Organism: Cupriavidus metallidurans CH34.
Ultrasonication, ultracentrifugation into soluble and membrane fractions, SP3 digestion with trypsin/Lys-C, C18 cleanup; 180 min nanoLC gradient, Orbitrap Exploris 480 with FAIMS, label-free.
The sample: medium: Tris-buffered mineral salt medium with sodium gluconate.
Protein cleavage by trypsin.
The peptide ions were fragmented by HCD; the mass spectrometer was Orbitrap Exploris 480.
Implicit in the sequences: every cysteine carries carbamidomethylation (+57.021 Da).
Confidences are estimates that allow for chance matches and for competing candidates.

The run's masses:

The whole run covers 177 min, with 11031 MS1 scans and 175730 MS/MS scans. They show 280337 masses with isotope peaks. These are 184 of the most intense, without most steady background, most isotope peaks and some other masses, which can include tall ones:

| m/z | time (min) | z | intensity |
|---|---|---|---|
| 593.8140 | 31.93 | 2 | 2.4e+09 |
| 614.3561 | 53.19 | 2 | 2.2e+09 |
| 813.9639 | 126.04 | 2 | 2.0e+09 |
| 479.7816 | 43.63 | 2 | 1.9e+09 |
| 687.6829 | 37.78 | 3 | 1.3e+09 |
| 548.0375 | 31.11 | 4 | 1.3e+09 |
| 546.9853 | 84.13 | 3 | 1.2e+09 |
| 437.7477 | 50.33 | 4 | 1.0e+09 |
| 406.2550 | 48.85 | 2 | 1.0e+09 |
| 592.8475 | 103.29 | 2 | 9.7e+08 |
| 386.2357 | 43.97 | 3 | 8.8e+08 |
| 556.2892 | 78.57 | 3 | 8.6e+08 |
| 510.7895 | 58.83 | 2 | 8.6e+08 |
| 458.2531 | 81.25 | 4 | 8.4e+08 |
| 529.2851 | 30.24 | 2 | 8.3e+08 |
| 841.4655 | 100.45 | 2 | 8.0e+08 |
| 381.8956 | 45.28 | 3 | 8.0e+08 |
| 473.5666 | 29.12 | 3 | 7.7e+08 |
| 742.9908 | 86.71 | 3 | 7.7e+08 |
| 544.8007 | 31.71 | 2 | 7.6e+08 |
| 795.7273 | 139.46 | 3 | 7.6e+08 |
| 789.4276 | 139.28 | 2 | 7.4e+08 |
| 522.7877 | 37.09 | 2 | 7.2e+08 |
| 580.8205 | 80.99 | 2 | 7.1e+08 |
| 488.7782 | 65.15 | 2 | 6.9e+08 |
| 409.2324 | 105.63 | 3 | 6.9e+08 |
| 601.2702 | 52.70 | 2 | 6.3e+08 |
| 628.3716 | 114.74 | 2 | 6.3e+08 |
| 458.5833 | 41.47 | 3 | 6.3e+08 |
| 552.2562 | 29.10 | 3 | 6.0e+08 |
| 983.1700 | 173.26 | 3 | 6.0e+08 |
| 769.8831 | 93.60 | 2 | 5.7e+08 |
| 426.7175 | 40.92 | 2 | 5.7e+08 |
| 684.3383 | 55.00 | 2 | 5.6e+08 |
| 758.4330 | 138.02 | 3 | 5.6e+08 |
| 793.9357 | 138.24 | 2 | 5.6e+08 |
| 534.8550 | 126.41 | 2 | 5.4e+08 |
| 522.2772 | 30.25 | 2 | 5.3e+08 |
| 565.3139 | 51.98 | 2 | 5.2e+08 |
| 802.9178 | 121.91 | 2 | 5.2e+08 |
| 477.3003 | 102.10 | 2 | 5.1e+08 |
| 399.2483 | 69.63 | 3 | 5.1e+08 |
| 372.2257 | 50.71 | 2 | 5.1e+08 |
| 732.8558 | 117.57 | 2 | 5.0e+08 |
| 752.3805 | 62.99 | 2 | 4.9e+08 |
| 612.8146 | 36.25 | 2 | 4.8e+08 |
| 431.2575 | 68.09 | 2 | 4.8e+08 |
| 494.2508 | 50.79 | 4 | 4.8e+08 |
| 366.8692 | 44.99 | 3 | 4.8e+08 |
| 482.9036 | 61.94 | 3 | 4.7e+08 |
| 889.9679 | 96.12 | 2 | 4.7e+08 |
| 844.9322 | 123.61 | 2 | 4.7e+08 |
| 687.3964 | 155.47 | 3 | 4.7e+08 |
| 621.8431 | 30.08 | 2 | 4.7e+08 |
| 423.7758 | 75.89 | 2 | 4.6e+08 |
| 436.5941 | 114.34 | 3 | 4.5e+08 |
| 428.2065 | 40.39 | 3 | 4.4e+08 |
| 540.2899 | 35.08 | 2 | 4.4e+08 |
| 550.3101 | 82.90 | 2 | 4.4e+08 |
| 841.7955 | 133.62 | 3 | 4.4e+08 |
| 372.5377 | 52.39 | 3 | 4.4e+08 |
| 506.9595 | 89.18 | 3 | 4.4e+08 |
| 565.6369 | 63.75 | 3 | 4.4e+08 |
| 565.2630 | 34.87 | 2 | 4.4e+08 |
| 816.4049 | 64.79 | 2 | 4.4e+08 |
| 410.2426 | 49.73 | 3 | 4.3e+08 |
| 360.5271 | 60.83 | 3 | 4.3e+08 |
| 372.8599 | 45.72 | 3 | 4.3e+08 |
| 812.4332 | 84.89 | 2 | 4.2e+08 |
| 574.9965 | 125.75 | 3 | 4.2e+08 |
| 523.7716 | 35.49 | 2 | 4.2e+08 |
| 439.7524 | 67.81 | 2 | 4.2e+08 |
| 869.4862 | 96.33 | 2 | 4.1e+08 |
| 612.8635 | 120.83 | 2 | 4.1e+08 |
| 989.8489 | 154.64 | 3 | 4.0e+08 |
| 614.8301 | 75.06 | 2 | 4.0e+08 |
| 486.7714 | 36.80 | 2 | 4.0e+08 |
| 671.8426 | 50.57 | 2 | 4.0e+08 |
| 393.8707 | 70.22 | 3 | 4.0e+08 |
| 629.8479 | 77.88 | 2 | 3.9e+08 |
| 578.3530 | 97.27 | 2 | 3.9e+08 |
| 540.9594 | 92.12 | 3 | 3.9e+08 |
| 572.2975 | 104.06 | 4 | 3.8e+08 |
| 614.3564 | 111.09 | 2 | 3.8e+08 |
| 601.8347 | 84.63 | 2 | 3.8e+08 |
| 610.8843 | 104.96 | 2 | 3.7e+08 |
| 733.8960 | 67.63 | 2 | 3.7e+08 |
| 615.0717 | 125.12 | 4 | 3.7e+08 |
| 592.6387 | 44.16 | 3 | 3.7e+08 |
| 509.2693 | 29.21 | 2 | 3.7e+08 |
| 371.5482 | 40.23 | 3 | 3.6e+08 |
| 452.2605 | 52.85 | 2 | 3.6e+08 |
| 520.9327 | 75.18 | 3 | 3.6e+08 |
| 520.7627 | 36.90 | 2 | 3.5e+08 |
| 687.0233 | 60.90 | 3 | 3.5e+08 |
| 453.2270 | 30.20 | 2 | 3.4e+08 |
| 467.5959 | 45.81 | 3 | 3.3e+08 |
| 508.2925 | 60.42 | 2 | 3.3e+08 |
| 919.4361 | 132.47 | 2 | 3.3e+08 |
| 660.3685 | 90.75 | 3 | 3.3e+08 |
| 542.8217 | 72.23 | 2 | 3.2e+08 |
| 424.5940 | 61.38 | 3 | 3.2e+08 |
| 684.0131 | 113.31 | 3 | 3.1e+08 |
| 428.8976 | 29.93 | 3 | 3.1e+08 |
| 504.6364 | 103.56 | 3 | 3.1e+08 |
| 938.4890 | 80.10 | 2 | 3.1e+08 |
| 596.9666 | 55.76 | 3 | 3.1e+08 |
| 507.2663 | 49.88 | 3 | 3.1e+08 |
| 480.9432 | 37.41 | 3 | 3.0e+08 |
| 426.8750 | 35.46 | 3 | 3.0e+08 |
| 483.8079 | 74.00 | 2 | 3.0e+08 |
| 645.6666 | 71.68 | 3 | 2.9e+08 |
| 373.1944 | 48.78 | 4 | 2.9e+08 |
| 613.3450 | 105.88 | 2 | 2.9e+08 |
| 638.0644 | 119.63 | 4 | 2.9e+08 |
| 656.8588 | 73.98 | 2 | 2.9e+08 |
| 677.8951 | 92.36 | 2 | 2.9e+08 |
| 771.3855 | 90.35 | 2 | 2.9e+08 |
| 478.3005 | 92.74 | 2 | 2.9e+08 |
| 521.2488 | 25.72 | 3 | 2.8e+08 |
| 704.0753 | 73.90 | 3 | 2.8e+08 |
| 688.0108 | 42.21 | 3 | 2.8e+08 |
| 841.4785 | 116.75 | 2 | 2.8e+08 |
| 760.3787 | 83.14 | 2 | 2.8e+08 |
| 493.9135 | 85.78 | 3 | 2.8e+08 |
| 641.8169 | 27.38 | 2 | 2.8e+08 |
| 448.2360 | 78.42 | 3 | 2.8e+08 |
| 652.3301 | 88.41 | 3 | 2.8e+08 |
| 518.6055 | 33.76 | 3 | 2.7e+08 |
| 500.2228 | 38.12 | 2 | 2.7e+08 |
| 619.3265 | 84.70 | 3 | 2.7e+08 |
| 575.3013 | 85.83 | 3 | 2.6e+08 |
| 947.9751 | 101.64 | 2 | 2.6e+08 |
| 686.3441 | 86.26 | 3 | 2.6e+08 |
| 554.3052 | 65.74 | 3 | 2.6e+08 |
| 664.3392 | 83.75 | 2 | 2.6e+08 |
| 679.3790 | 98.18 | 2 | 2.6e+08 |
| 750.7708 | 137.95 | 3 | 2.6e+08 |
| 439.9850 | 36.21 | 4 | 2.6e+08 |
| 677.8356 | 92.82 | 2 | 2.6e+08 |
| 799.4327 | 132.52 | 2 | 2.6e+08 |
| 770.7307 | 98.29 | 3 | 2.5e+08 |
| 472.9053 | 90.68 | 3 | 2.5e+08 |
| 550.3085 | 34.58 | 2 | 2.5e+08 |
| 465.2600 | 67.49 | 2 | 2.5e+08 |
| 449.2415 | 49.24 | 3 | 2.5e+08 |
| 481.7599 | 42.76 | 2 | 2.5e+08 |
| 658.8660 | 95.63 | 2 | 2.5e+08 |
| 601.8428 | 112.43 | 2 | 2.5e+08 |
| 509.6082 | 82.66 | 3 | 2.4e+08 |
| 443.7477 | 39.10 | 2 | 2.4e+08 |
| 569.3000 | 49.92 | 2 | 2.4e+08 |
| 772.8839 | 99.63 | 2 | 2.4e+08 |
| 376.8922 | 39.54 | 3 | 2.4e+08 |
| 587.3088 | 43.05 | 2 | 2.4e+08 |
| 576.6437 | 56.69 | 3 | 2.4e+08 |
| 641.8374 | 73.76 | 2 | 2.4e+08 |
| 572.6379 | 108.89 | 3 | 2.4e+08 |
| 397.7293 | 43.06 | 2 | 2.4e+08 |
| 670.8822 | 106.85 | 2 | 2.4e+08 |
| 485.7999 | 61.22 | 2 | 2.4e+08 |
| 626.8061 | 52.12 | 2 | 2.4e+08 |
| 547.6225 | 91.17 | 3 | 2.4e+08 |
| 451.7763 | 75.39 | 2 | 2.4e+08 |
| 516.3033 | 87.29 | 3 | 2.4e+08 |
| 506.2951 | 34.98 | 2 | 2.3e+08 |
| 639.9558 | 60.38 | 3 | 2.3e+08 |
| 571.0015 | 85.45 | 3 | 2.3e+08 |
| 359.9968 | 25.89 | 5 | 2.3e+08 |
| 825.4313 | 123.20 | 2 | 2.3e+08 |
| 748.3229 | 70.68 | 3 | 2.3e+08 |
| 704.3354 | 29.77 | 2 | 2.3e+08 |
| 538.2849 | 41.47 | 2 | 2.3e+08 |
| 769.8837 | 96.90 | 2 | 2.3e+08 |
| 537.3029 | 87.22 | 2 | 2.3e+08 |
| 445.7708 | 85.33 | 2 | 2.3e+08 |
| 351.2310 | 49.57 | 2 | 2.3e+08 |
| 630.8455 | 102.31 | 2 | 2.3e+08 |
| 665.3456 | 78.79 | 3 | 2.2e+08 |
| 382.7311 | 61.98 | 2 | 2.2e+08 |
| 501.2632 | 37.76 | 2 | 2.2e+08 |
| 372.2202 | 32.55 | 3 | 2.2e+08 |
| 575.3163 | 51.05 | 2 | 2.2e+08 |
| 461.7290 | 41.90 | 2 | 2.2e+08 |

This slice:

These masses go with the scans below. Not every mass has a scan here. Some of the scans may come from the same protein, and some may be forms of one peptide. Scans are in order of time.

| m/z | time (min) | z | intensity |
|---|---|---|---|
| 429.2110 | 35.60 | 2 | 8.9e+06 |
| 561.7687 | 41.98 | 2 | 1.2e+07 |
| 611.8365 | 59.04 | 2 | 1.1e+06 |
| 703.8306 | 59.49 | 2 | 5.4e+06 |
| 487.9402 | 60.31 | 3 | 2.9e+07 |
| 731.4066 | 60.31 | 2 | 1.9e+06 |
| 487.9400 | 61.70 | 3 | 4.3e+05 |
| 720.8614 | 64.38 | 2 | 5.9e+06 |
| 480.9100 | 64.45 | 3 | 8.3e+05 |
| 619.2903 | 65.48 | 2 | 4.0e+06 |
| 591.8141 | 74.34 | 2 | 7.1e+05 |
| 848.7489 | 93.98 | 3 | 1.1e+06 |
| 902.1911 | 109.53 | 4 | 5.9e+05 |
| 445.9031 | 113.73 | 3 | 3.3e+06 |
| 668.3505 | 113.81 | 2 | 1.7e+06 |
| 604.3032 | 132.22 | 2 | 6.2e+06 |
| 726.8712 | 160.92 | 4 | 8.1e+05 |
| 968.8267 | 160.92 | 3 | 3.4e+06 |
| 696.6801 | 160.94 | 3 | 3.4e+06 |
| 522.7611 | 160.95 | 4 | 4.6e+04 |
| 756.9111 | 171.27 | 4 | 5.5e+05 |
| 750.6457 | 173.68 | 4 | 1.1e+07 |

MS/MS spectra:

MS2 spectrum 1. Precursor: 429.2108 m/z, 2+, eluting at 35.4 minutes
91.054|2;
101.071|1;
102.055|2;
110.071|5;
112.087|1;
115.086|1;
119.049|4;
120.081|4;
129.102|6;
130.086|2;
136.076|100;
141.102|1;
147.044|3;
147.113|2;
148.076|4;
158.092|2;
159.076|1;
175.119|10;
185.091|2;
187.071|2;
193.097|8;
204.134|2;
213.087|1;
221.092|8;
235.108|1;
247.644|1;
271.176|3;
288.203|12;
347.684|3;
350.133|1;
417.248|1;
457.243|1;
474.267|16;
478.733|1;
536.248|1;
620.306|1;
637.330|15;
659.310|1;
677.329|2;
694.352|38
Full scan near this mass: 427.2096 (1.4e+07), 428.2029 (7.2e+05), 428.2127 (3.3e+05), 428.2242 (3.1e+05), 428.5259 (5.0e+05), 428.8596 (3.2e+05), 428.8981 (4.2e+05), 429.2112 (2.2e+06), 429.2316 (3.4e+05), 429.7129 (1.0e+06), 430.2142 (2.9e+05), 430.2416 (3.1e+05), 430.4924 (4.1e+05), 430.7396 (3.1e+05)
What each peak is:
175.119: y1
288.203: y2
417.248: y3
474.267: y4
637.330: y5
694.352: y6
221.092: b2
158.092: y1-NH3
271.176: y2-NH3
457.243: y4-NH3
620.306: y5-NH3
677.329: y6-NH3
193.097: a2
159.076: internal GE-CO
187.071: internal GE
350.133: internal YGE
102.055: E immonium
112.087: R-NH3 immonium
136.076: Y immonium
Best match: YGYGELR (99%)

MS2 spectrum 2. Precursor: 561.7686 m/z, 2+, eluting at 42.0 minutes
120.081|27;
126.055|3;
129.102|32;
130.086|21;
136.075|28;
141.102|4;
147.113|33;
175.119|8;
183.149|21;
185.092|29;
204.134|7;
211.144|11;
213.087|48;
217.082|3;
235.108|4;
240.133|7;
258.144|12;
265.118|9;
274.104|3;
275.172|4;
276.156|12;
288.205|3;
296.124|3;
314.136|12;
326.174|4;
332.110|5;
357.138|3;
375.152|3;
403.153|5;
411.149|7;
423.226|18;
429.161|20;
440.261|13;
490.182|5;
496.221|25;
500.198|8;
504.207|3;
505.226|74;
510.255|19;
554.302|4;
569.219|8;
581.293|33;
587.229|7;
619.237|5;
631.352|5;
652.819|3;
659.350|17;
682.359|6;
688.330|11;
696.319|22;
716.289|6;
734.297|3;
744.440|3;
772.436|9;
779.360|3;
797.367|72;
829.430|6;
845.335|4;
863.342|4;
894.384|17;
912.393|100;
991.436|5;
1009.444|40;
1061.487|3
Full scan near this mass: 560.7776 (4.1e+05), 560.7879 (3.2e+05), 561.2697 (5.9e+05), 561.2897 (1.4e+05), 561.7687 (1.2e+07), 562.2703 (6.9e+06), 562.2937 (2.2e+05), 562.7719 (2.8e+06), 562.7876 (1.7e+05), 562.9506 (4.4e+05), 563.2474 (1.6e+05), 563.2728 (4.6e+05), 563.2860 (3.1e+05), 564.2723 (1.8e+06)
What each peak is:
147.113: y1
276.156: y2
423.226: y3
510.255: y4
581.293: y5
696.319: y6
797.367: y7
912.393: y8
1009.444: y9
505.226: y9 2+
211.144: b2
326.174: b3
129.102: y1-H2O
130.086: y1-NH3
258.144: y2-H2O
779.360: y7-H2O
894.384: y8-H2O
991.436: y9-H2O
496.221: y9-H2O 2+
183.149: a2
185.092: internal PD-CO
213.087: internal PD
217.082: internal DT
235.108: internal SF
274.104: internal DAS
296.124: internal PDT-H2O
314.136: internal PDT
332.110: internal DTD
375.152: internal TDAS
429.161: internal PDTD
500.198: internal PDTDA
587.229: internal PDTDAS
120.081: F immonium
Best match: LPDTDASFEK (99%)

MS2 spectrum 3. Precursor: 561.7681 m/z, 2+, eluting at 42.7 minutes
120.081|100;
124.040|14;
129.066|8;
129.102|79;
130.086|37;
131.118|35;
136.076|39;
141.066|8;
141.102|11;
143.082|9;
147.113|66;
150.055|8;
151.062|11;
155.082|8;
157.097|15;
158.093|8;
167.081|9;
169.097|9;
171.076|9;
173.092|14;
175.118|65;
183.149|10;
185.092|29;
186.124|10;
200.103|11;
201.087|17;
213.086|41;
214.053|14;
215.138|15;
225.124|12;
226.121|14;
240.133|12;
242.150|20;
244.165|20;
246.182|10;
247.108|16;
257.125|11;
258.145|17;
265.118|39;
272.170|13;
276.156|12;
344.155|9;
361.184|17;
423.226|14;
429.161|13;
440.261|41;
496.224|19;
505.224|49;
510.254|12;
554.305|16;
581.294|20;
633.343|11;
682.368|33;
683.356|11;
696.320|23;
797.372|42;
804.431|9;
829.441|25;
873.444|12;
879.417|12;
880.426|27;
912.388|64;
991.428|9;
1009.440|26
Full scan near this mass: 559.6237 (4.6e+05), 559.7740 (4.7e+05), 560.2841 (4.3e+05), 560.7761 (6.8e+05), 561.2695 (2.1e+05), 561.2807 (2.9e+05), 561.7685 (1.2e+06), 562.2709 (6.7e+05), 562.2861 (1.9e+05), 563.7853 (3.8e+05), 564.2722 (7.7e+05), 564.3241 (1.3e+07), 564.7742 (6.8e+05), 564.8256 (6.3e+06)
The same precursor as scan 2. Recurring here: scan 2's y3, y4, y5, y6, y7, y8, y9 and y9 2+.
What each peak is:
147.113: y1
276.156: y2
423.226: y3
510.254: y4
581.294: y5
696.320: y6
797.372: y7
912.388: y8
1009.440: y9
505.224: y9 2+
129.102: y1-H2O
130.086: y1-NH3
258.145: y2-H2O
991.428: y9-H2O
496.224: y9-H2O 2+
183.149: a2
429.161: internal PDTD
120.081: F immonium
Best match: LPDTDASFEK (99%)

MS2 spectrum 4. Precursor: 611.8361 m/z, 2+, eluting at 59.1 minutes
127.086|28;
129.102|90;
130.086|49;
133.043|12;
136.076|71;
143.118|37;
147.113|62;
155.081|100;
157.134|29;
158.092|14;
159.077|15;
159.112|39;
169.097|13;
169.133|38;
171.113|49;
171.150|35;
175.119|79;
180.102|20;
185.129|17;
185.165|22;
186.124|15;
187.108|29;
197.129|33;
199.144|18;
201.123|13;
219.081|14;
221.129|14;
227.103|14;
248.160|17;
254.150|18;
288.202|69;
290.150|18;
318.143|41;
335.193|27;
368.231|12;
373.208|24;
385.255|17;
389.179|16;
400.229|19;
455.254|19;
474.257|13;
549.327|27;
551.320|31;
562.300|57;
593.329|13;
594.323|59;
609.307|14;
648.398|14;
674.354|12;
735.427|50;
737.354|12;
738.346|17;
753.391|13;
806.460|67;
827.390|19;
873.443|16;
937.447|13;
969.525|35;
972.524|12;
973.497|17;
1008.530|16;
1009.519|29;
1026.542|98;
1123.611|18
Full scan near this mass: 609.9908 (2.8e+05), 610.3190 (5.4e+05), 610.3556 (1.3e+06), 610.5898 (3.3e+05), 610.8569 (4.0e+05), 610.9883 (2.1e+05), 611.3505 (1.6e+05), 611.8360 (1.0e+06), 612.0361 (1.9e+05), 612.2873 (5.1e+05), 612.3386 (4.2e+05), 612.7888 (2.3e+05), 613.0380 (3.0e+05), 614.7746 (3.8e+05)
What each peak is:
147.113: y1
248.160: y2
335.193: y3
549.327: y5
648.398: y6
735.427: y7
806.460: y8
969.525: y9
1026.542: y10
1123.611: y11
562.300: y11 2+
197.129: b2
254.150: b3
674.354: b7
129.102: y1-H2O
130.086: y1-NH3
1008.530: y10-H2O
1009.519: y10-NH3
169.133: a2
318.143: internal PGY
136.076: Y immonium
Best match: VPGYASVTLSTK (99%)

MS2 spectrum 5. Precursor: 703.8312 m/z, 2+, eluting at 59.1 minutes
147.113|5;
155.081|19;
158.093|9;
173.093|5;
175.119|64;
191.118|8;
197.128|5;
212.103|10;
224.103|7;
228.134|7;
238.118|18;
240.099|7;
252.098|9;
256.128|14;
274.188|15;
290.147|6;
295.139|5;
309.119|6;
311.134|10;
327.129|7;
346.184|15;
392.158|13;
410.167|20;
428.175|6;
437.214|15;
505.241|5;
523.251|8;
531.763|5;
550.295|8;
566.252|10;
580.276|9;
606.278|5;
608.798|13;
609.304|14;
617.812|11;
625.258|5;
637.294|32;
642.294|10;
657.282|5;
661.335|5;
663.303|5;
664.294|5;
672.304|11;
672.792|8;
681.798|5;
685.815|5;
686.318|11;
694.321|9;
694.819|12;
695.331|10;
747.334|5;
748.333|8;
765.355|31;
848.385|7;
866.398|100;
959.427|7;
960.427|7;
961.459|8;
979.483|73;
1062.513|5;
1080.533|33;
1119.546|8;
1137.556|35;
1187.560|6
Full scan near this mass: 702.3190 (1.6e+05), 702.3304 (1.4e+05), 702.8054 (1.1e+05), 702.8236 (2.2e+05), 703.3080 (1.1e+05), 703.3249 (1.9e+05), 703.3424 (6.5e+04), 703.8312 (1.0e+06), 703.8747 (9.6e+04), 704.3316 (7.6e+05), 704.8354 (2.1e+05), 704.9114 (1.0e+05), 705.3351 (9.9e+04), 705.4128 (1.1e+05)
What each peak is:
175.119: y1
290.147: y2
437.214: y3
566.252: y4
637.294: y5
765.355: y6
866.398: y7
979.483: y8
1080.533: y9
1137.556: y10
617.812: y11 2+
327.129: b4
428.175: b5
158.093: y1-NH3
747.334: y6-H2O
748.333: y6-NH3
848.385: y7-H2O
1062.513: y9-H2O
531.763: y9-H2O 2+
1119.546: y10-H2O
608.798: y11-H2O 2+
252.098: b3-H2O
309.119: b4-H2O
410.167: b5-H2O
523.251: b6-H2O
694.819: parent-H2O 2+
155.081: internal GP
212.103: internal GPG
238.118: internal PGT-H2O
256.128: internal PGT
609.304: y11-H2O 2+ M+1
Best match: DGPGTLTQAEFDR (99%)

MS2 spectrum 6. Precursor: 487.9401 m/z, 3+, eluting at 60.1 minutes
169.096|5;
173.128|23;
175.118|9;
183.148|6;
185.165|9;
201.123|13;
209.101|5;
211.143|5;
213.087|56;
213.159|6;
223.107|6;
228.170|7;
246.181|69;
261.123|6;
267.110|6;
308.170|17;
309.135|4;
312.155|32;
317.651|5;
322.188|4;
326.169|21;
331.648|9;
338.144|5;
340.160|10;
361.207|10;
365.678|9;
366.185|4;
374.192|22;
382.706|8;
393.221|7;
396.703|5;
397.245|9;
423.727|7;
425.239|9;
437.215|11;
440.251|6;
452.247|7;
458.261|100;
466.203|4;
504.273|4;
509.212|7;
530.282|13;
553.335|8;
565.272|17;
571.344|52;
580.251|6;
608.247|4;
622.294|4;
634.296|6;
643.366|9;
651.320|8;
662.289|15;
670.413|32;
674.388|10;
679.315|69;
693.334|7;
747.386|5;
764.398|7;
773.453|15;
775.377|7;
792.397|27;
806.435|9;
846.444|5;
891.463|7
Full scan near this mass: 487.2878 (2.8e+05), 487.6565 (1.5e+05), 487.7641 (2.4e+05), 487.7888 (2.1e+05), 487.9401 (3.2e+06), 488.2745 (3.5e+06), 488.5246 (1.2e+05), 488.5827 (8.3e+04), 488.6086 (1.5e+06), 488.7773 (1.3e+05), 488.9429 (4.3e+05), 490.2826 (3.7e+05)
What each peak is:
246.181: y2
361.207: y3
458.261: y4
571.344: y5
670.413: y6
308.170: b3
437.215: b4
565.272: b5
679.315: b6
340.160: b6 2+
792.397: b7
396.703: b7 2+
891.463: b8
228.170: y2-H2O
440.251: y4-H2O
553.335: y5-H2O
662.289: b6-NH3
331.648: b6-NH3 2+
775.377: b7-NH3
651.320: a6
183.148: internal LP-CO
185.165: internal LV-CO
209.101: internal AH
211.143: internal LP
213.087: internal PD
213.159: internal LV
267.110: internal HE
312.155: internal PDV
326.169: internal LPD
338.144: internal AHE
425.239: internal VLPD
466.203: internal AHEQ
509.212: internal HEQN
Best match: VAHEQNLVLPDVK (99%)

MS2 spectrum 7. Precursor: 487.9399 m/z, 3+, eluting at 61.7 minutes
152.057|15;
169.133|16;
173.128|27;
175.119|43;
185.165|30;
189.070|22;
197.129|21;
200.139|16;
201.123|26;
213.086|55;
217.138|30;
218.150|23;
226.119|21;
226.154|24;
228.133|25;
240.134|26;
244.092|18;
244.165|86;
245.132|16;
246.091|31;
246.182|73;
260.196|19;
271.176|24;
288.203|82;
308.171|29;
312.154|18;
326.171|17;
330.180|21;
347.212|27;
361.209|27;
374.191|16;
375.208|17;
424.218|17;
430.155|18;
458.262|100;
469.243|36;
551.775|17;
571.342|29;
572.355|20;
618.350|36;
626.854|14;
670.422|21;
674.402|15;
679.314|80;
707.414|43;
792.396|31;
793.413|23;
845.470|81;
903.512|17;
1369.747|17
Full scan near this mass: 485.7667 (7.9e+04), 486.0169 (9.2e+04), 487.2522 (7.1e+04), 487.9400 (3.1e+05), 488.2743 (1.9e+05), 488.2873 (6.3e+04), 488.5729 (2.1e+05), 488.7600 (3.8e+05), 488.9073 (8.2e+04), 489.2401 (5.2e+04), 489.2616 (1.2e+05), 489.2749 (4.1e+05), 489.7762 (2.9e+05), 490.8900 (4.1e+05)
Same precursor as scan 6, but 2 min later. The peaks in common include that scan's b3, b6, b7, y2, y3, y4, y5 and y6.
What each peak is:
246.182: y2
361.209: y3
458.262: y4
571.342: y5
670.422: y6
308.171: b3
679.314: b6
792.396: b7
312.154: internal PDV
326.171: internal LPD
Best match: VAHEQNLVLPDVK (99%)

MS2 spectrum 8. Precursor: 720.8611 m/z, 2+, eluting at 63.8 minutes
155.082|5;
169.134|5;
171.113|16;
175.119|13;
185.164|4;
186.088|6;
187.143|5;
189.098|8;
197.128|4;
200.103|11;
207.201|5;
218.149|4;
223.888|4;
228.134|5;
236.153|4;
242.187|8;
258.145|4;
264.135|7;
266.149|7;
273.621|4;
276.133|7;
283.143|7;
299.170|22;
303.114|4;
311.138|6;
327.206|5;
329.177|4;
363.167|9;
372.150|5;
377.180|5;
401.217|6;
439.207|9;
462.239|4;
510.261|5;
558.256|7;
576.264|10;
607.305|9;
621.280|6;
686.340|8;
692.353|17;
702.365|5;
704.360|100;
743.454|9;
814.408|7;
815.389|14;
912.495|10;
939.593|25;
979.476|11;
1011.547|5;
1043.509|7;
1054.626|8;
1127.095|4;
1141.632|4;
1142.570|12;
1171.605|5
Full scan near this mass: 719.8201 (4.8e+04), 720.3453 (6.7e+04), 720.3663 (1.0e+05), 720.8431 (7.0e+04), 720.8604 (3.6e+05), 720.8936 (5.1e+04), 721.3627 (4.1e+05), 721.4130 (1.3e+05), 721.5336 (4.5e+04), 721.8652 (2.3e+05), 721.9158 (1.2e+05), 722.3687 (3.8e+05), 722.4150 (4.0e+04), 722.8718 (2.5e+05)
What each peak is:
510.261: y4
607.305: y5
704.360: y6
979.476: y8
1142.570: y9
171.113: b2
299.170: b3
462.239: b4
258.145: y2-H2O
686.340: y6-H2O
814.408: y7-H2O
815.389: y7-NH3
200.103: internal AQ
266.149: internal PPA
276.133: internal FQ
283.143: internal YF-CO
311.138: internal YF
363.167: internal AQY
558.256: internal PPAYE
Best match: VAQYFQPPAYEK (99%)

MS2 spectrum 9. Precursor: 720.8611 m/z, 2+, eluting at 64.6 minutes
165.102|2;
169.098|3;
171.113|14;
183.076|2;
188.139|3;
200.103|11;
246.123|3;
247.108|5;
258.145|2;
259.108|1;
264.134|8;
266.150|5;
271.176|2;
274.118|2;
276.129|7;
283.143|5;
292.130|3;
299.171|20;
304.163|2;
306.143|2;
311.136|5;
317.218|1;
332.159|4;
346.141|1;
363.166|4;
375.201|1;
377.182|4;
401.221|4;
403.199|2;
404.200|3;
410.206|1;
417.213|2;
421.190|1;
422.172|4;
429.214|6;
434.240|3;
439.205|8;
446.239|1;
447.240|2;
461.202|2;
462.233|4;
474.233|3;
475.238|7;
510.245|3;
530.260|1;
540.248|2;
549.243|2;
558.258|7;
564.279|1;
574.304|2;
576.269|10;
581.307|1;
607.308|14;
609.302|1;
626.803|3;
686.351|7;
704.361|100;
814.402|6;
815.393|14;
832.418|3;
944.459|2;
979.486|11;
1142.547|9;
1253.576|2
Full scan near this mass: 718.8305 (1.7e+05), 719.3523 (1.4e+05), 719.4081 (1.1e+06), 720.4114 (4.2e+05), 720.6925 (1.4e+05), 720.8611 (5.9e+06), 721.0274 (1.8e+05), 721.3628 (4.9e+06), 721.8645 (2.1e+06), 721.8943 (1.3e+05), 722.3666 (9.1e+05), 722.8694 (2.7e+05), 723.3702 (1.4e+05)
Same precursor as scan 8. Shared peaks include that scan's b2, b3, b4, y5, y6, y8 and y9.
What each peak is:
607.308: y5
704.361: y6
832.418: y7
979.486: y8
1142.547: y9
171.113: b2
299.171: b3
462.233: b4
609.302: b5
258.145: y2-H2O
686.351: y6-H2O
814.402: y7-H2O
815.393: y7-NH3
1253.576: y10-NH3
626.803: y10-H2O 2+
271.176: a3
434.240: a4
581.307: a5
169.098: internal PA
200.103: internal AQ
264.134: internal QY-CO
266.150: internal PPA
283.143: internal YF-CO
292.130: internal QY
311.136: internal YF
332.159: internal PAY
363.166: internal AQY
429.214: internal PPAY
461.202: internal PAYE
558.258: internal PPAYE
Best match: VAQYFQPPAYEK (99%)

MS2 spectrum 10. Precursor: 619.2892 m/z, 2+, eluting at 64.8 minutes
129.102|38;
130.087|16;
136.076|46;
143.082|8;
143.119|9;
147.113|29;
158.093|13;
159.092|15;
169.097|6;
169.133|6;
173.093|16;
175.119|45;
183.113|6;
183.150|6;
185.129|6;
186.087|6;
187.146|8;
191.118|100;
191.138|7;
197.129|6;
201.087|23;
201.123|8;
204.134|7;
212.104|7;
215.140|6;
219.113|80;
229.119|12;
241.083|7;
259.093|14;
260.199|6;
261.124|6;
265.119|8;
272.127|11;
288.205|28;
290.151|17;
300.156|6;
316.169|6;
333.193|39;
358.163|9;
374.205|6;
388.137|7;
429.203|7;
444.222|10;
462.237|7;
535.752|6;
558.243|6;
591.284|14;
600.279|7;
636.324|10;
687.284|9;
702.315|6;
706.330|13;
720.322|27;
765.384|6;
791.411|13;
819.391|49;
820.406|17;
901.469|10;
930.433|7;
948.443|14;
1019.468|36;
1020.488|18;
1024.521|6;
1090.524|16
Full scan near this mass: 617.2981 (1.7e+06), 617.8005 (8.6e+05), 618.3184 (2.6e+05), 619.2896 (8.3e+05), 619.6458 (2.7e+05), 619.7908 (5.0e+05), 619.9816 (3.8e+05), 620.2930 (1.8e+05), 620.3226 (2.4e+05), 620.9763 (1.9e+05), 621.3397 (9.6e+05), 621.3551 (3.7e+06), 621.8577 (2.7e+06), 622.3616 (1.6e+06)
What each peak is:
147.113: y1
333.193: y2
462.237: y3
591.284: y4
720.322: y5
819.391: y6
948.443: y7
1019.468: y8
1090.524: y9
219.113: b2
290.151: b3
129.102: y1-H2O
130.087: y1-NH3
316.169: y2-NH3
444.222: y3-H2O
702.315: y5-H2O
930.433: y7-H2O
191.118: a2
143.082: internal AA
173.093: internal AE-CO
201.087: internal AE
201.123: internal EV-CO
229.119: internal EV
241.083: internal EE-H2O
259.093: internal EE
272.127: internal AAE
300.156: internal AEV
358.163: internal EVE
388.137: internal EEE
429.203: internal AEVE
159.092: W immonium
Best match: FAAEVEEEWK (99%)

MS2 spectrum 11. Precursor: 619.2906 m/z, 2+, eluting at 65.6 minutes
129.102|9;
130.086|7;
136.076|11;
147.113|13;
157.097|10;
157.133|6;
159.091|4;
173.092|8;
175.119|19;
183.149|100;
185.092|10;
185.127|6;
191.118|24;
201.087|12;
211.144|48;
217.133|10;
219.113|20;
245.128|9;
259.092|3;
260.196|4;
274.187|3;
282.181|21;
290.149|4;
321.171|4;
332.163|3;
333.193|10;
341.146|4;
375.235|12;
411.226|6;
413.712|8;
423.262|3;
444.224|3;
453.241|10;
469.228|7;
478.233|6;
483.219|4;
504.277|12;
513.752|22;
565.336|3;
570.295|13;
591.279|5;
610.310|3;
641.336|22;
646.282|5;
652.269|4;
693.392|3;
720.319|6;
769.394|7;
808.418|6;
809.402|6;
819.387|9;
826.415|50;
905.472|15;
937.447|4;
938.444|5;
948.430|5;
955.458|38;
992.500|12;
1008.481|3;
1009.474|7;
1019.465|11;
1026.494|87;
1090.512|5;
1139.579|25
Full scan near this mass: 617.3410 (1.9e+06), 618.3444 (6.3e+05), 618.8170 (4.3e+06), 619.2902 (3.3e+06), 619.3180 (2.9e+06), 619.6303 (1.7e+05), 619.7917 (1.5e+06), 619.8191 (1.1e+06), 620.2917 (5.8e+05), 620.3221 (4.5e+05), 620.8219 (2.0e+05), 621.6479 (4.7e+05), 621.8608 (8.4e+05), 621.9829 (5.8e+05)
The same precursor as scan 10. Shared peaks include that scan's y1, y2, y4, y5, y6, y7, y8 and y9.
What each peak is:
147.113: y1
333.193: y2
591.279: y4
720.319: y5
819.387: y6
948.430: y7
1019.465: y8
1090.512: y9
219.113: b2
290.149: b3
129.102: y1-H2O
130.086: y1-NH3
444.224: y3-H2O
191.118: a2
159.091: W immonium
Best match: FAAEVEEEWK (99%)

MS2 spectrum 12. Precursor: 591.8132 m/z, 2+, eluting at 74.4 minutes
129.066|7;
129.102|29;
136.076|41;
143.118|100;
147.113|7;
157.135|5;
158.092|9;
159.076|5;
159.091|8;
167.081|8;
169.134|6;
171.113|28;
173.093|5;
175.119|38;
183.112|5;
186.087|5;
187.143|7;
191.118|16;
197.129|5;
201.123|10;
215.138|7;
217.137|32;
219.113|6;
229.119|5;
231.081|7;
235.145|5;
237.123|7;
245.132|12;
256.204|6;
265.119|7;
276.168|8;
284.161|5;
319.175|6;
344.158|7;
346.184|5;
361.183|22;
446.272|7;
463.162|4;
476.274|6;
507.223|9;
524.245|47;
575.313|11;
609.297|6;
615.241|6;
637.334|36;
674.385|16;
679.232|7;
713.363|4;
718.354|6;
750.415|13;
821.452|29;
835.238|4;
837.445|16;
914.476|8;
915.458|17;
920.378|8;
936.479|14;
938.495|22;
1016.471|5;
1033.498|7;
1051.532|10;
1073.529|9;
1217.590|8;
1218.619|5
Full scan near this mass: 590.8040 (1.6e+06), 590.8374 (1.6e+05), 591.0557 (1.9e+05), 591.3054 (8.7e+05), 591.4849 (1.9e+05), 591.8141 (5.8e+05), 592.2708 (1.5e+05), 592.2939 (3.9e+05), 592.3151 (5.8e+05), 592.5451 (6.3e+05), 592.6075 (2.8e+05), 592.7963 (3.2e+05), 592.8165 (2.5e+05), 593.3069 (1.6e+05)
What each peak is:
175.119: y1
446.272: y4
575.313: y5
674.385: y6
837.445: y7
938.495: y8
245.132: b2
346.184: b3
158.092: y1-NH3
217.137: a2
136.076: Y immonium
Best match: MLTYVESAIR (99%)

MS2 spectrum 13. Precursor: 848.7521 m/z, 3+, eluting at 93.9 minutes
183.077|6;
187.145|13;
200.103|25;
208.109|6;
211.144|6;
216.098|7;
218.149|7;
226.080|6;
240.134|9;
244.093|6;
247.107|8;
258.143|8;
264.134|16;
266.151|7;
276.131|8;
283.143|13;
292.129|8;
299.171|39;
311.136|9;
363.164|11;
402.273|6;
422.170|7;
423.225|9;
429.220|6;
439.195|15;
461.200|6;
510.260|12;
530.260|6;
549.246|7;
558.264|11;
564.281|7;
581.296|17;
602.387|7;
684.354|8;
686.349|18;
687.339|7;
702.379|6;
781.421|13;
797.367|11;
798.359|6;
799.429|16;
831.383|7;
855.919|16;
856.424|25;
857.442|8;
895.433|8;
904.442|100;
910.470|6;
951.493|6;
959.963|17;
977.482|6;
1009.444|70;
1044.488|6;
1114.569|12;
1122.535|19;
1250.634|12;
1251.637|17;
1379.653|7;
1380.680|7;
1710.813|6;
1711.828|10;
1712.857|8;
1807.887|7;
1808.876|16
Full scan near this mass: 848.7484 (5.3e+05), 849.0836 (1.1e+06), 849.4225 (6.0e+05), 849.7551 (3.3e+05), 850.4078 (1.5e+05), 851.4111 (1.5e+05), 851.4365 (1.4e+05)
Relative to scan 8, this peptide measures about 1103.53 Da heavier. The peaks in common include that scan's b3. Moved by the same mass: that scan's y5 to 1710.813 (y15 here), y6 to 1807.887 (y16 here).
What each peak is:
423.225: y3
510.260: y4
581.296: y5
797.367: y7
1009.444: y9
1122.535: y10
1250.634: y11
1379.653: y12
1710.813: y15
855.919: y15 2+
1807.887: y16
904.442: y16 2+
299.171: b3
258.143: y2-H2O
895.433: y16-H2O 2+
959.963: y17-NH3 2+
200.103: internal AQ
211.144: internal LP
264.134: internal QY-CO
266.151: internal PPA
292.129: internal QY
439.195: internal QYF
686.349: internal PPAYEK
702.379: internal PAYEKL
856.424: y15 2+ M+1
1251.637: y11 M+1
1711.828: y15 M+1
Best match: VAQYFQPPAYEKLPDTDASFEK (99%)

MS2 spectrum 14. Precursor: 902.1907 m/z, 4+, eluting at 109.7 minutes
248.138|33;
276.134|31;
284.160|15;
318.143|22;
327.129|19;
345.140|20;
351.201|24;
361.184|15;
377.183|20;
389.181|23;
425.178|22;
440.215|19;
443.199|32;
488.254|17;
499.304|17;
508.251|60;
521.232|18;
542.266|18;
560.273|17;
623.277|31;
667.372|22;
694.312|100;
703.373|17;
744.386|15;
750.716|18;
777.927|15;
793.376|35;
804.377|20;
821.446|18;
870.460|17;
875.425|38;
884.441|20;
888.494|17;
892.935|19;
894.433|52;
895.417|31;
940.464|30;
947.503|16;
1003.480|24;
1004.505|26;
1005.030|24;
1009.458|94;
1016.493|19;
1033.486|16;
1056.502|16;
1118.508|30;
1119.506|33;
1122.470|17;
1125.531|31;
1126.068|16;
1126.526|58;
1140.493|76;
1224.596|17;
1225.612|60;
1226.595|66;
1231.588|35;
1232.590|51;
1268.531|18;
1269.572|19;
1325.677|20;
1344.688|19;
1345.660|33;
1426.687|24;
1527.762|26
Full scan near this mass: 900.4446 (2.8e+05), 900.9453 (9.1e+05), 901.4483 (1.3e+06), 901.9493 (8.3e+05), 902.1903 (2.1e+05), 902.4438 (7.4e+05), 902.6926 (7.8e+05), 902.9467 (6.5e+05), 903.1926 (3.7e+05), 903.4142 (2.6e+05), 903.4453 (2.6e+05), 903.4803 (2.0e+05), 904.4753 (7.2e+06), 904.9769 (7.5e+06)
What each peak is:
361.184: y3
508.251: y4
623.277: y5
694.312: y6
793.376: y7
894.433: y8
1009.458: y9
1140.493: y10
488.254: b5
888.494: b9
777.927: b16 2+
821.446: b17 2+
1004.505: b21 2+
1122.470: y10-H2O
870.460: b9-H2O
284.160: internal PVS
318.143: internal PGY
345.140: internal GDAT
351.201: internal PGPV
389.181: internal PGYA
Best match: VPGYASVTLSTKPGPVSPPGDATSAQMDTVADFADR (90%)

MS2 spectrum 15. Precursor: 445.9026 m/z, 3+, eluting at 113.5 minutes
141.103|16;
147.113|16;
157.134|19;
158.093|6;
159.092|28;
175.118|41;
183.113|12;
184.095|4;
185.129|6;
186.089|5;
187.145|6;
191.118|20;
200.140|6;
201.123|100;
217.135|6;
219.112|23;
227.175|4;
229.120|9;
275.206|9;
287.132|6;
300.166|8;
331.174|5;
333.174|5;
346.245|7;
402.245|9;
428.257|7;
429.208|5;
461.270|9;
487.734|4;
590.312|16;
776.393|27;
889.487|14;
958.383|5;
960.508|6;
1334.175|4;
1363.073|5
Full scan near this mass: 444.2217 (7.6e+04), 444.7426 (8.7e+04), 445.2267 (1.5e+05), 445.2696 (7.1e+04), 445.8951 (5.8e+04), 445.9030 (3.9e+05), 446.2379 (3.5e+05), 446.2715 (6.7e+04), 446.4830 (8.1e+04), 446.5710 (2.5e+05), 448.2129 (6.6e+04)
What each peak is:
147.113: y1
275.206: y2
346.245: y3
461.270: y4
590.312: y5
776.393: y6
889.487: y7
960.508: y8
229.120: b2
429.208: b4-H2O
201.123: a2
157.134: internal AL-CO
185.129: internal AL
191.118: internal FA-CO
200.140: internal AK
219.112: internal FA
159.092: W immonium
Best match: DLFALWEDAKK (99%)

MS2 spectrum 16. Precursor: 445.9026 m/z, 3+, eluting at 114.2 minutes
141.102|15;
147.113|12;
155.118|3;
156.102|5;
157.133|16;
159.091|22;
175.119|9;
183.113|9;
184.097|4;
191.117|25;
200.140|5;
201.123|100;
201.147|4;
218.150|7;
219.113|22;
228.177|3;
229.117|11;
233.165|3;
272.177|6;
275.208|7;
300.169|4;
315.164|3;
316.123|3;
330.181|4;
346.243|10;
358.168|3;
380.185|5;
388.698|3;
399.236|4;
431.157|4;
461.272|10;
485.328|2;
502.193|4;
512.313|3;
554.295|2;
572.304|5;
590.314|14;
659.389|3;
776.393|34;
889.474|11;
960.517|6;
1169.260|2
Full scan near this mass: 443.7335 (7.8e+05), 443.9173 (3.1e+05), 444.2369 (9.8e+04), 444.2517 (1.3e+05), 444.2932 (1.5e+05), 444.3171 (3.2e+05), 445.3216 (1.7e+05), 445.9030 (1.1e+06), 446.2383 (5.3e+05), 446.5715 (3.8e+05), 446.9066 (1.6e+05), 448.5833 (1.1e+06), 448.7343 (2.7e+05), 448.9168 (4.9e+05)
Same precursor as scan 15. Recurring here: scan 15's y1, y2, y3, y4, y5, y6, y7 and y8.
What each peak is:
147.113: y1
275.208: y2
346.243: y3
461.272: y4
590.314: y5
776.393: y6
388.698: y6 2+
889.474: y7
960.517: y8
554.295: y9 2+
229.117: b2
572.304: y5-H2O
380.185: y6-NH3 2+
201.123: a2
191.117: internal FA-CO
200.140: internal AK
219.113: internal FA
272.177: internal LW-CO
300.169: internal LW
315.164: internal DAK
431.157: internal WED
502.193: internal WEDA
159.091: W immonium
Best match: DLFALWEDAKK (99%)

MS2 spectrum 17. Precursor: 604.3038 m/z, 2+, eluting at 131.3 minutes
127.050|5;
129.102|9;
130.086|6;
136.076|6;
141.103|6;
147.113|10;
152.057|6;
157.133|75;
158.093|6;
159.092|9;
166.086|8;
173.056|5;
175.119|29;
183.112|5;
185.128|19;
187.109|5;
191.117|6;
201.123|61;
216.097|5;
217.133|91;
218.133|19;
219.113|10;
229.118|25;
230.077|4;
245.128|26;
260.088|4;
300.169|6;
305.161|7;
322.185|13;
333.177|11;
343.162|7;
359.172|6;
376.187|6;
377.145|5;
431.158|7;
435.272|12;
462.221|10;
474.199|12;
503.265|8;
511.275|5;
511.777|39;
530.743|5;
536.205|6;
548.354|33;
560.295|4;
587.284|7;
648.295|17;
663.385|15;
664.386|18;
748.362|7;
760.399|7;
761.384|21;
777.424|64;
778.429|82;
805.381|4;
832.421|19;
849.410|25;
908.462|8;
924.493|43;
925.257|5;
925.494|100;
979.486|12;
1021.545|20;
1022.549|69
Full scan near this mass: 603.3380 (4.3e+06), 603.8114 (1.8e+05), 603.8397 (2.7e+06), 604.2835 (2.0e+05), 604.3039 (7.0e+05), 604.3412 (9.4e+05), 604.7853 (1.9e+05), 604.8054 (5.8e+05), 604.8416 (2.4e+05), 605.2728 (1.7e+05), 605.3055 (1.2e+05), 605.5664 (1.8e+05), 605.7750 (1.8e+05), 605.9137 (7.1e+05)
Relative to scan 15, this peptide measures about 128.09 Da lighter. Shared peaks include scan 15's b2 and y1. Shifted by that mass: that scan's y4 to 333.177 (y3 here), y5 to 462.221 (y4 here), y6 to 648.295 (y5 here), y7 to 761.384 (y6 here), y8 to 832.421 (y7 here).
What each peak is:
147.113: y1
333.177: y3
462.221: y4
648.295: y5
761.384: y6
832.421: y7
979.486: y8
229.118: b2
376.187: b3
129.102: y1-H2O
130.086: y1-NH3
201.123: a2
159.092: W immonium
Best match: DLFALWEDAK (99%)

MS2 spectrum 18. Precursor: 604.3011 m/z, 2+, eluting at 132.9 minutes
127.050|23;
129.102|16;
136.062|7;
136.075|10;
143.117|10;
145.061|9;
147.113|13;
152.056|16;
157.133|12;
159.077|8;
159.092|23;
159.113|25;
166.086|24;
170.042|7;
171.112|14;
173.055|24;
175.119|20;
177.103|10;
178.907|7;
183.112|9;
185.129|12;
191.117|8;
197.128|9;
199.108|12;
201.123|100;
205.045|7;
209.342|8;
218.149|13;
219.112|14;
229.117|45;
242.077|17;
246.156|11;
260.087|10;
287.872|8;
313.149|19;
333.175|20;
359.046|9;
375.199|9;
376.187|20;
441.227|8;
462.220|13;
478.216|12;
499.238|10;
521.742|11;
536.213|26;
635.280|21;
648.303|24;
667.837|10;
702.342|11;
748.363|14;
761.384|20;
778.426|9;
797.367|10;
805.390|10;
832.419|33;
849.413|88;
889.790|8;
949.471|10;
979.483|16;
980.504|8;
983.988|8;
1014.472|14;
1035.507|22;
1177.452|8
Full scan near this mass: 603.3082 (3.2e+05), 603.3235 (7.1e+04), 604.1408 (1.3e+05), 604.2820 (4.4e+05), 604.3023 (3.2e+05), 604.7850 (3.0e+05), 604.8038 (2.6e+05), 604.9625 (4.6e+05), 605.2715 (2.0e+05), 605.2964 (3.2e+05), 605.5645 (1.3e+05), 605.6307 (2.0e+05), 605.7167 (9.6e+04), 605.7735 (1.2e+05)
Same precursor as scan 17, but 2 min later. The peaks in common include that scan's b3, y1, y3, y4, y5, y6, y7 and y8.
What each peak is:
147.113: y1
218.149: y2
333.175: y3
462.220: y4
648.303: y5
761.384: y6
832.419: y7
979.483: y8
229.117: b2
376.187: b3
129.102: y1-H2O
201.123: a2
159.092: W immonium
Best match: DLFALWEDAK (99%)

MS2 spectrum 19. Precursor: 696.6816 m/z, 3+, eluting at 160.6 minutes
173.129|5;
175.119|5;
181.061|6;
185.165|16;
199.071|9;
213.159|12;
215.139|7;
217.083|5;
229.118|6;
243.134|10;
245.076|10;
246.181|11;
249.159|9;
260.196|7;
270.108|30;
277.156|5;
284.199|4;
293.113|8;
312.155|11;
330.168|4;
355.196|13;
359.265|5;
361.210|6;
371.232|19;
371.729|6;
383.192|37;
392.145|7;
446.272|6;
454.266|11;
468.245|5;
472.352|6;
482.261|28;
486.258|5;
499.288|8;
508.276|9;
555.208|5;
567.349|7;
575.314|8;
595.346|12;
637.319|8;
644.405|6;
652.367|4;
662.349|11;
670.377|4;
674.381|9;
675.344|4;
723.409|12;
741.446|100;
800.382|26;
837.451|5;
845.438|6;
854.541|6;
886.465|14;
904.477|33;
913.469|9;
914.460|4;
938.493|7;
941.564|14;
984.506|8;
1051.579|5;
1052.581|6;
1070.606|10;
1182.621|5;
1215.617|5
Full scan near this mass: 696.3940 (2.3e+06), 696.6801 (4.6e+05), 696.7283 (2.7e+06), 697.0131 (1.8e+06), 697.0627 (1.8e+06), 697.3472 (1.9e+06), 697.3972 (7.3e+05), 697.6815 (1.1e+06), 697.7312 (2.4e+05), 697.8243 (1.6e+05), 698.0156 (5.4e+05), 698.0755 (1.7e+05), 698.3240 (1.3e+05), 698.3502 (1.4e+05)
Compared with scan 12, the neutral mass is about 905.41 Da heavier. The peaks in common include scan 12's y1, y4, y5, y6, y7 and y8.
What each peak is:
175.119: y1
446.272: y4
575.314: y5
674.381: y6
837.451: y7
938.493: y8
1051.579: y9
1182.621: y10
245.076: b2
913.469: y15-H2O 2+
217.083: a2
330.168: a3
1052.581: y9 M+1
Best match: EDLPWQHMLTYVESAIR (90%)
Probable co-eluting peptide: ELKDIAAYIESLPGDLVLK/3 at m/z 696.39, with b2 243.134, y2 260.196, y3 359.265, y4 472.352, b4 486.258, b6 670.377, y7 741.446, b8 904.477, y9 941.564, y10 1070.606

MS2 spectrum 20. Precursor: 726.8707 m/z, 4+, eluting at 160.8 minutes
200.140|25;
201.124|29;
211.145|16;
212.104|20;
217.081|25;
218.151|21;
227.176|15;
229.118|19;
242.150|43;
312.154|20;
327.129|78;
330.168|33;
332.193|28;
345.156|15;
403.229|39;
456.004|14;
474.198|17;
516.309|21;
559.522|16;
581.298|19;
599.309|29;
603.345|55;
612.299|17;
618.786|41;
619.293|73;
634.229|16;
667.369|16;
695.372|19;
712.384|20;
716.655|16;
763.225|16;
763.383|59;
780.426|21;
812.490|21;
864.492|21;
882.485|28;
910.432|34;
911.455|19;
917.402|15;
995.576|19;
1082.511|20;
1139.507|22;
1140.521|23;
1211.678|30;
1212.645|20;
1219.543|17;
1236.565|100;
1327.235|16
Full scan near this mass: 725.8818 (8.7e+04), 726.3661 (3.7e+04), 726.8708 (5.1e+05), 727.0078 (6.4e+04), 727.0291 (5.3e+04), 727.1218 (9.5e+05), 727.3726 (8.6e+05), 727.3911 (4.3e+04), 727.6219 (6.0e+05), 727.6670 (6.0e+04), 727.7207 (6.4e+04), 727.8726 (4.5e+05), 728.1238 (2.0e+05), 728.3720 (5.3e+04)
What each peak is:
218.151: y2
332.193: y3
403.229: y4
516.309: y5
603.345: y6
763.383: y7
910.432: y8
1082.511: y10
1139.507: y11
1236.565: y12
618.786: y12 2+
242.150: b3
599.309: b7
995.576: b11
1211.678: b13
200.140: y2-H2O
201.124: y2-NH3
1219.543: y12-NH3
581.298: b7-H2O
695.372: b8-NH3
864.492: b10-H2O
212.104: internal PGG
217.081: internal TD
227.176: internal LL
229.118: internal DI
327.129: internal PGGD
345.156: internal IAC
474.198: internal PGGDF
634.229: internal PGGDFC
Best match: AGLATANIGLLTDIIACPGGDFCSLANAK (99%)

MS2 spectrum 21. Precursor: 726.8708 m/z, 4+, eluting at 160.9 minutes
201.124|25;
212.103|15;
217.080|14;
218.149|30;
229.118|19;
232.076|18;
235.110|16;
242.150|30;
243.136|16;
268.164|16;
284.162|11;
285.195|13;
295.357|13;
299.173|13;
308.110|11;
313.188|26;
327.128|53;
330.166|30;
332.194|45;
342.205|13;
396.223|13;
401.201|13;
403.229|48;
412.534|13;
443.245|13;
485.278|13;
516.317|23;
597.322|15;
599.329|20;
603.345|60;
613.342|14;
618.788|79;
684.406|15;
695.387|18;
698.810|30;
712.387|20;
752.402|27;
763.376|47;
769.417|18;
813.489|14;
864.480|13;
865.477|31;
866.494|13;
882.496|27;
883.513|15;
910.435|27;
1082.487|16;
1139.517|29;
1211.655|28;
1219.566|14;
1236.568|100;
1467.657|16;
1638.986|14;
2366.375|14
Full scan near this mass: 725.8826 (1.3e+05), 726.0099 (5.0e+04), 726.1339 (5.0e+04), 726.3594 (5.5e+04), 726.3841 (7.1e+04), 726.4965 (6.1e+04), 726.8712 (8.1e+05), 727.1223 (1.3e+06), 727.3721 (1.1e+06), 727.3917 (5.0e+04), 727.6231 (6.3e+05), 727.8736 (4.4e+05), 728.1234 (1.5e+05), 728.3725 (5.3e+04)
The same precursor as scan 20 and at about the same time. Recurring here: that scan's y5, y6, y7, y8, y10, y11, y12 and y12 2+.
What each peak is:
218.149: y2
332.194: y3
403.229: y4
516.317: y5
603.345: y6
763.376: y7
910.435: y8
1082.487: y10
1139.517: y11
1236.568: y12
618.788: y12 2+
698.810: y13 2+
1467.657: y14
242.150: b3
313.188: b4
485.278: b6
712.387: b8
769.417: b9
882.496: b10
1211.655: b13
201.124: y2-NH3
396.223: b5-H2O
752.402: b9-NH3
864.480: b10-H2O
865.477: b10-NH3
684.406: a8
212.103: internal PGG
217.080: internal TD
229.118: internal DI
232.076: internal AC
299.173: internal ANI
327.128: internal PGGD
330.166: internal LTD
342.205: internal DII
Best match: AGLATANIGLLTDIIACPGGDFCSLANAK (99%)

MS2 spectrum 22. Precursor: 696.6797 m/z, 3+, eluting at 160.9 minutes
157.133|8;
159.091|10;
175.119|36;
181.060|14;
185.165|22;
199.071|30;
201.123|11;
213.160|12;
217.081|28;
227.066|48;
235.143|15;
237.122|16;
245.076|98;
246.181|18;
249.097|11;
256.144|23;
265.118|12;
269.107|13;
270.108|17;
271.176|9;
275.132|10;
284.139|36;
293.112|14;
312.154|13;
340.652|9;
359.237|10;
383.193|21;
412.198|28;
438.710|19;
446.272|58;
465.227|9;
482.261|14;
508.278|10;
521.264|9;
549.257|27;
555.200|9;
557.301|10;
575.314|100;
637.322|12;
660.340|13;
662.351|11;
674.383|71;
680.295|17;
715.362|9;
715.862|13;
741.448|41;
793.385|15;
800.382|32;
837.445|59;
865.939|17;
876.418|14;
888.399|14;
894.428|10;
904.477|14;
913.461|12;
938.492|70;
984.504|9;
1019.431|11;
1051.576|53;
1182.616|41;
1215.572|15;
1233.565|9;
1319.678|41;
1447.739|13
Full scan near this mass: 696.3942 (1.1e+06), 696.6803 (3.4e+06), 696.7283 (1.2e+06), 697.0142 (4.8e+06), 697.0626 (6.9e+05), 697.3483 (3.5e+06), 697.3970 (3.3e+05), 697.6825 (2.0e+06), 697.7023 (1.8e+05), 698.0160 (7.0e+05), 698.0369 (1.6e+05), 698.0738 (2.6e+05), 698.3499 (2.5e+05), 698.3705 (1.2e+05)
The same precursor as scan 19 and at about the same time. The peaks in common include scan 19's y1, y4, y5, y6, y7, y8, y9 and y10.
What each peak is:
175.119: y1
359.237: y3
446.272: y4
575.314: y5
674.383: y6
837.445: y7
938.492: y8
1051.576: y9
1182.616: y10
1319.678: y11
660.340: y11 2+
1447.739: y12
865.939: y14 2+
245.076: b2
271.176: y2-NH3
557.301: y5-H2O
715.362: y12-H2O 2+
715.862: y12-NH3 2+
227.066: b2-H2O
888.399: b7-H2O
1019.431: b8-H2O
1233.565: b10-H2O
217.081: a2
237.122: internal TY-CO
256.144: internal PW-CO
265.118: internal TY
269.107: internal HM
284.139: internal PW
412.198: internal PWQ
549.257: internal PWQH
680.295: internal PWQHM
793.385: internal PWQHML
159.091: W immonium
Best match: EDLPWQHMLTYVESAIR (99%)

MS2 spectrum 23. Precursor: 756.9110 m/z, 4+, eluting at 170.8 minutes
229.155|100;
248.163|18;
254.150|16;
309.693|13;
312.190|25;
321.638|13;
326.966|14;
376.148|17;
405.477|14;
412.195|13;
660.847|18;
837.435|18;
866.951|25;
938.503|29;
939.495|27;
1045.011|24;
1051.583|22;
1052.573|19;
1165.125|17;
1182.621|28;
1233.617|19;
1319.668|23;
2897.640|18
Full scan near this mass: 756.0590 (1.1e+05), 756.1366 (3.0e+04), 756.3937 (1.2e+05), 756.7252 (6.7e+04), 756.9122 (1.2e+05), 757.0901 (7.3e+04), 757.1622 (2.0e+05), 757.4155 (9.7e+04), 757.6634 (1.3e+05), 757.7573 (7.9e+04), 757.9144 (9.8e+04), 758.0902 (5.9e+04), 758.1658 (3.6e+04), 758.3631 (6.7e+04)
Relative to scan 19, the neutral mass is about 936.59 Da heavier. Shared peaks include scan 19's y7, y8, y9 and y10.
What each peak is:
837.435: y7
938.503: y8
1051.583: y9
1182.621: y10
1319.668: y11
1165.125: y19 2+
312.190: b3
412.195: internal PWQ
Best match: TPILGTIIKEDLPWQHMLTYVESAIR (90%)

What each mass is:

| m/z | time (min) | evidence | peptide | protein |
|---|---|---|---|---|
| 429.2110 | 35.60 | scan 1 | YGYGELR | cysI |
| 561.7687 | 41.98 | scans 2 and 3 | LPDTDASFEK | cysI |
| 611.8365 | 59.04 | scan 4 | VPGYASVTLSTK | cysI |
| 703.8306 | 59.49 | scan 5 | DGPGTLTQAEFDR | cysI |
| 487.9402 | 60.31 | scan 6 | VAHEQNLVLPDVK | cysI |
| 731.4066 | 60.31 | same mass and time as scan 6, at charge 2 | VAHEQNLVLPDVK | cysI |
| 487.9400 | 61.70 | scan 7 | VAHEQNLVLPDVK | cysI |
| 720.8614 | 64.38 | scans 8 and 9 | VAQYFQPPAYEK | cysI |
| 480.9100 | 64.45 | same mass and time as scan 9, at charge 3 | VAQYFQPPAYEK | cysI |
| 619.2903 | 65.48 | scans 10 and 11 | FAAEVEEEWK | cysI |
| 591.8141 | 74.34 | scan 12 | MLTYVESAIR | cysI |
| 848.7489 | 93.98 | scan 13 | VAQYFQPPAYEKLPDTDASFEK | cysI |
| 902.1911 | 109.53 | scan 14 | VPGYASVTLSTKPGPVSPPGDATSAQMDTVADFADR | cysI |
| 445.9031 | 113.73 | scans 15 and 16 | DLFALWEDAKK | cysI |
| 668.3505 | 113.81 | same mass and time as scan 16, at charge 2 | DLFALWEDAKK | cysI |
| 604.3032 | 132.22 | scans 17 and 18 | DLFALWEDAK | cysI |
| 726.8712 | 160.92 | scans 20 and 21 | AGLATANIGLLTDIIACPGGDFCSLANAK | cysI |
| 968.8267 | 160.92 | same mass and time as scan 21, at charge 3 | AGLATANIGLLTDIIACPGGDFCSLANAK | cysI |
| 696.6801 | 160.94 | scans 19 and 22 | EDLPWQHMLTYVESAIR | cysI |
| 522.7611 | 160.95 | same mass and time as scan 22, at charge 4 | EDLPWQHMLTYVESAIR | cysI |
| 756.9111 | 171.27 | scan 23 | TPILGTIIKEDLPWQHMLTYVESAIR | cysI |
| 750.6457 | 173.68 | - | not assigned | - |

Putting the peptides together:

- Scans 1, 2, 3, 4, 5, 6, 7, 8, 9, 10, 11, 12, 13, 14, 15, 16, 17, 18, 19, 20, 21, 22 and 23: 15 peptides of Sulfite reductase, beta subunit (Hemoprotein with two 4Fe-4S domains) (cysI, Q1LJI7). These scans cover residues 210-235, 263-272, 276-310, 331-386 and 389-428 of its 560 residues.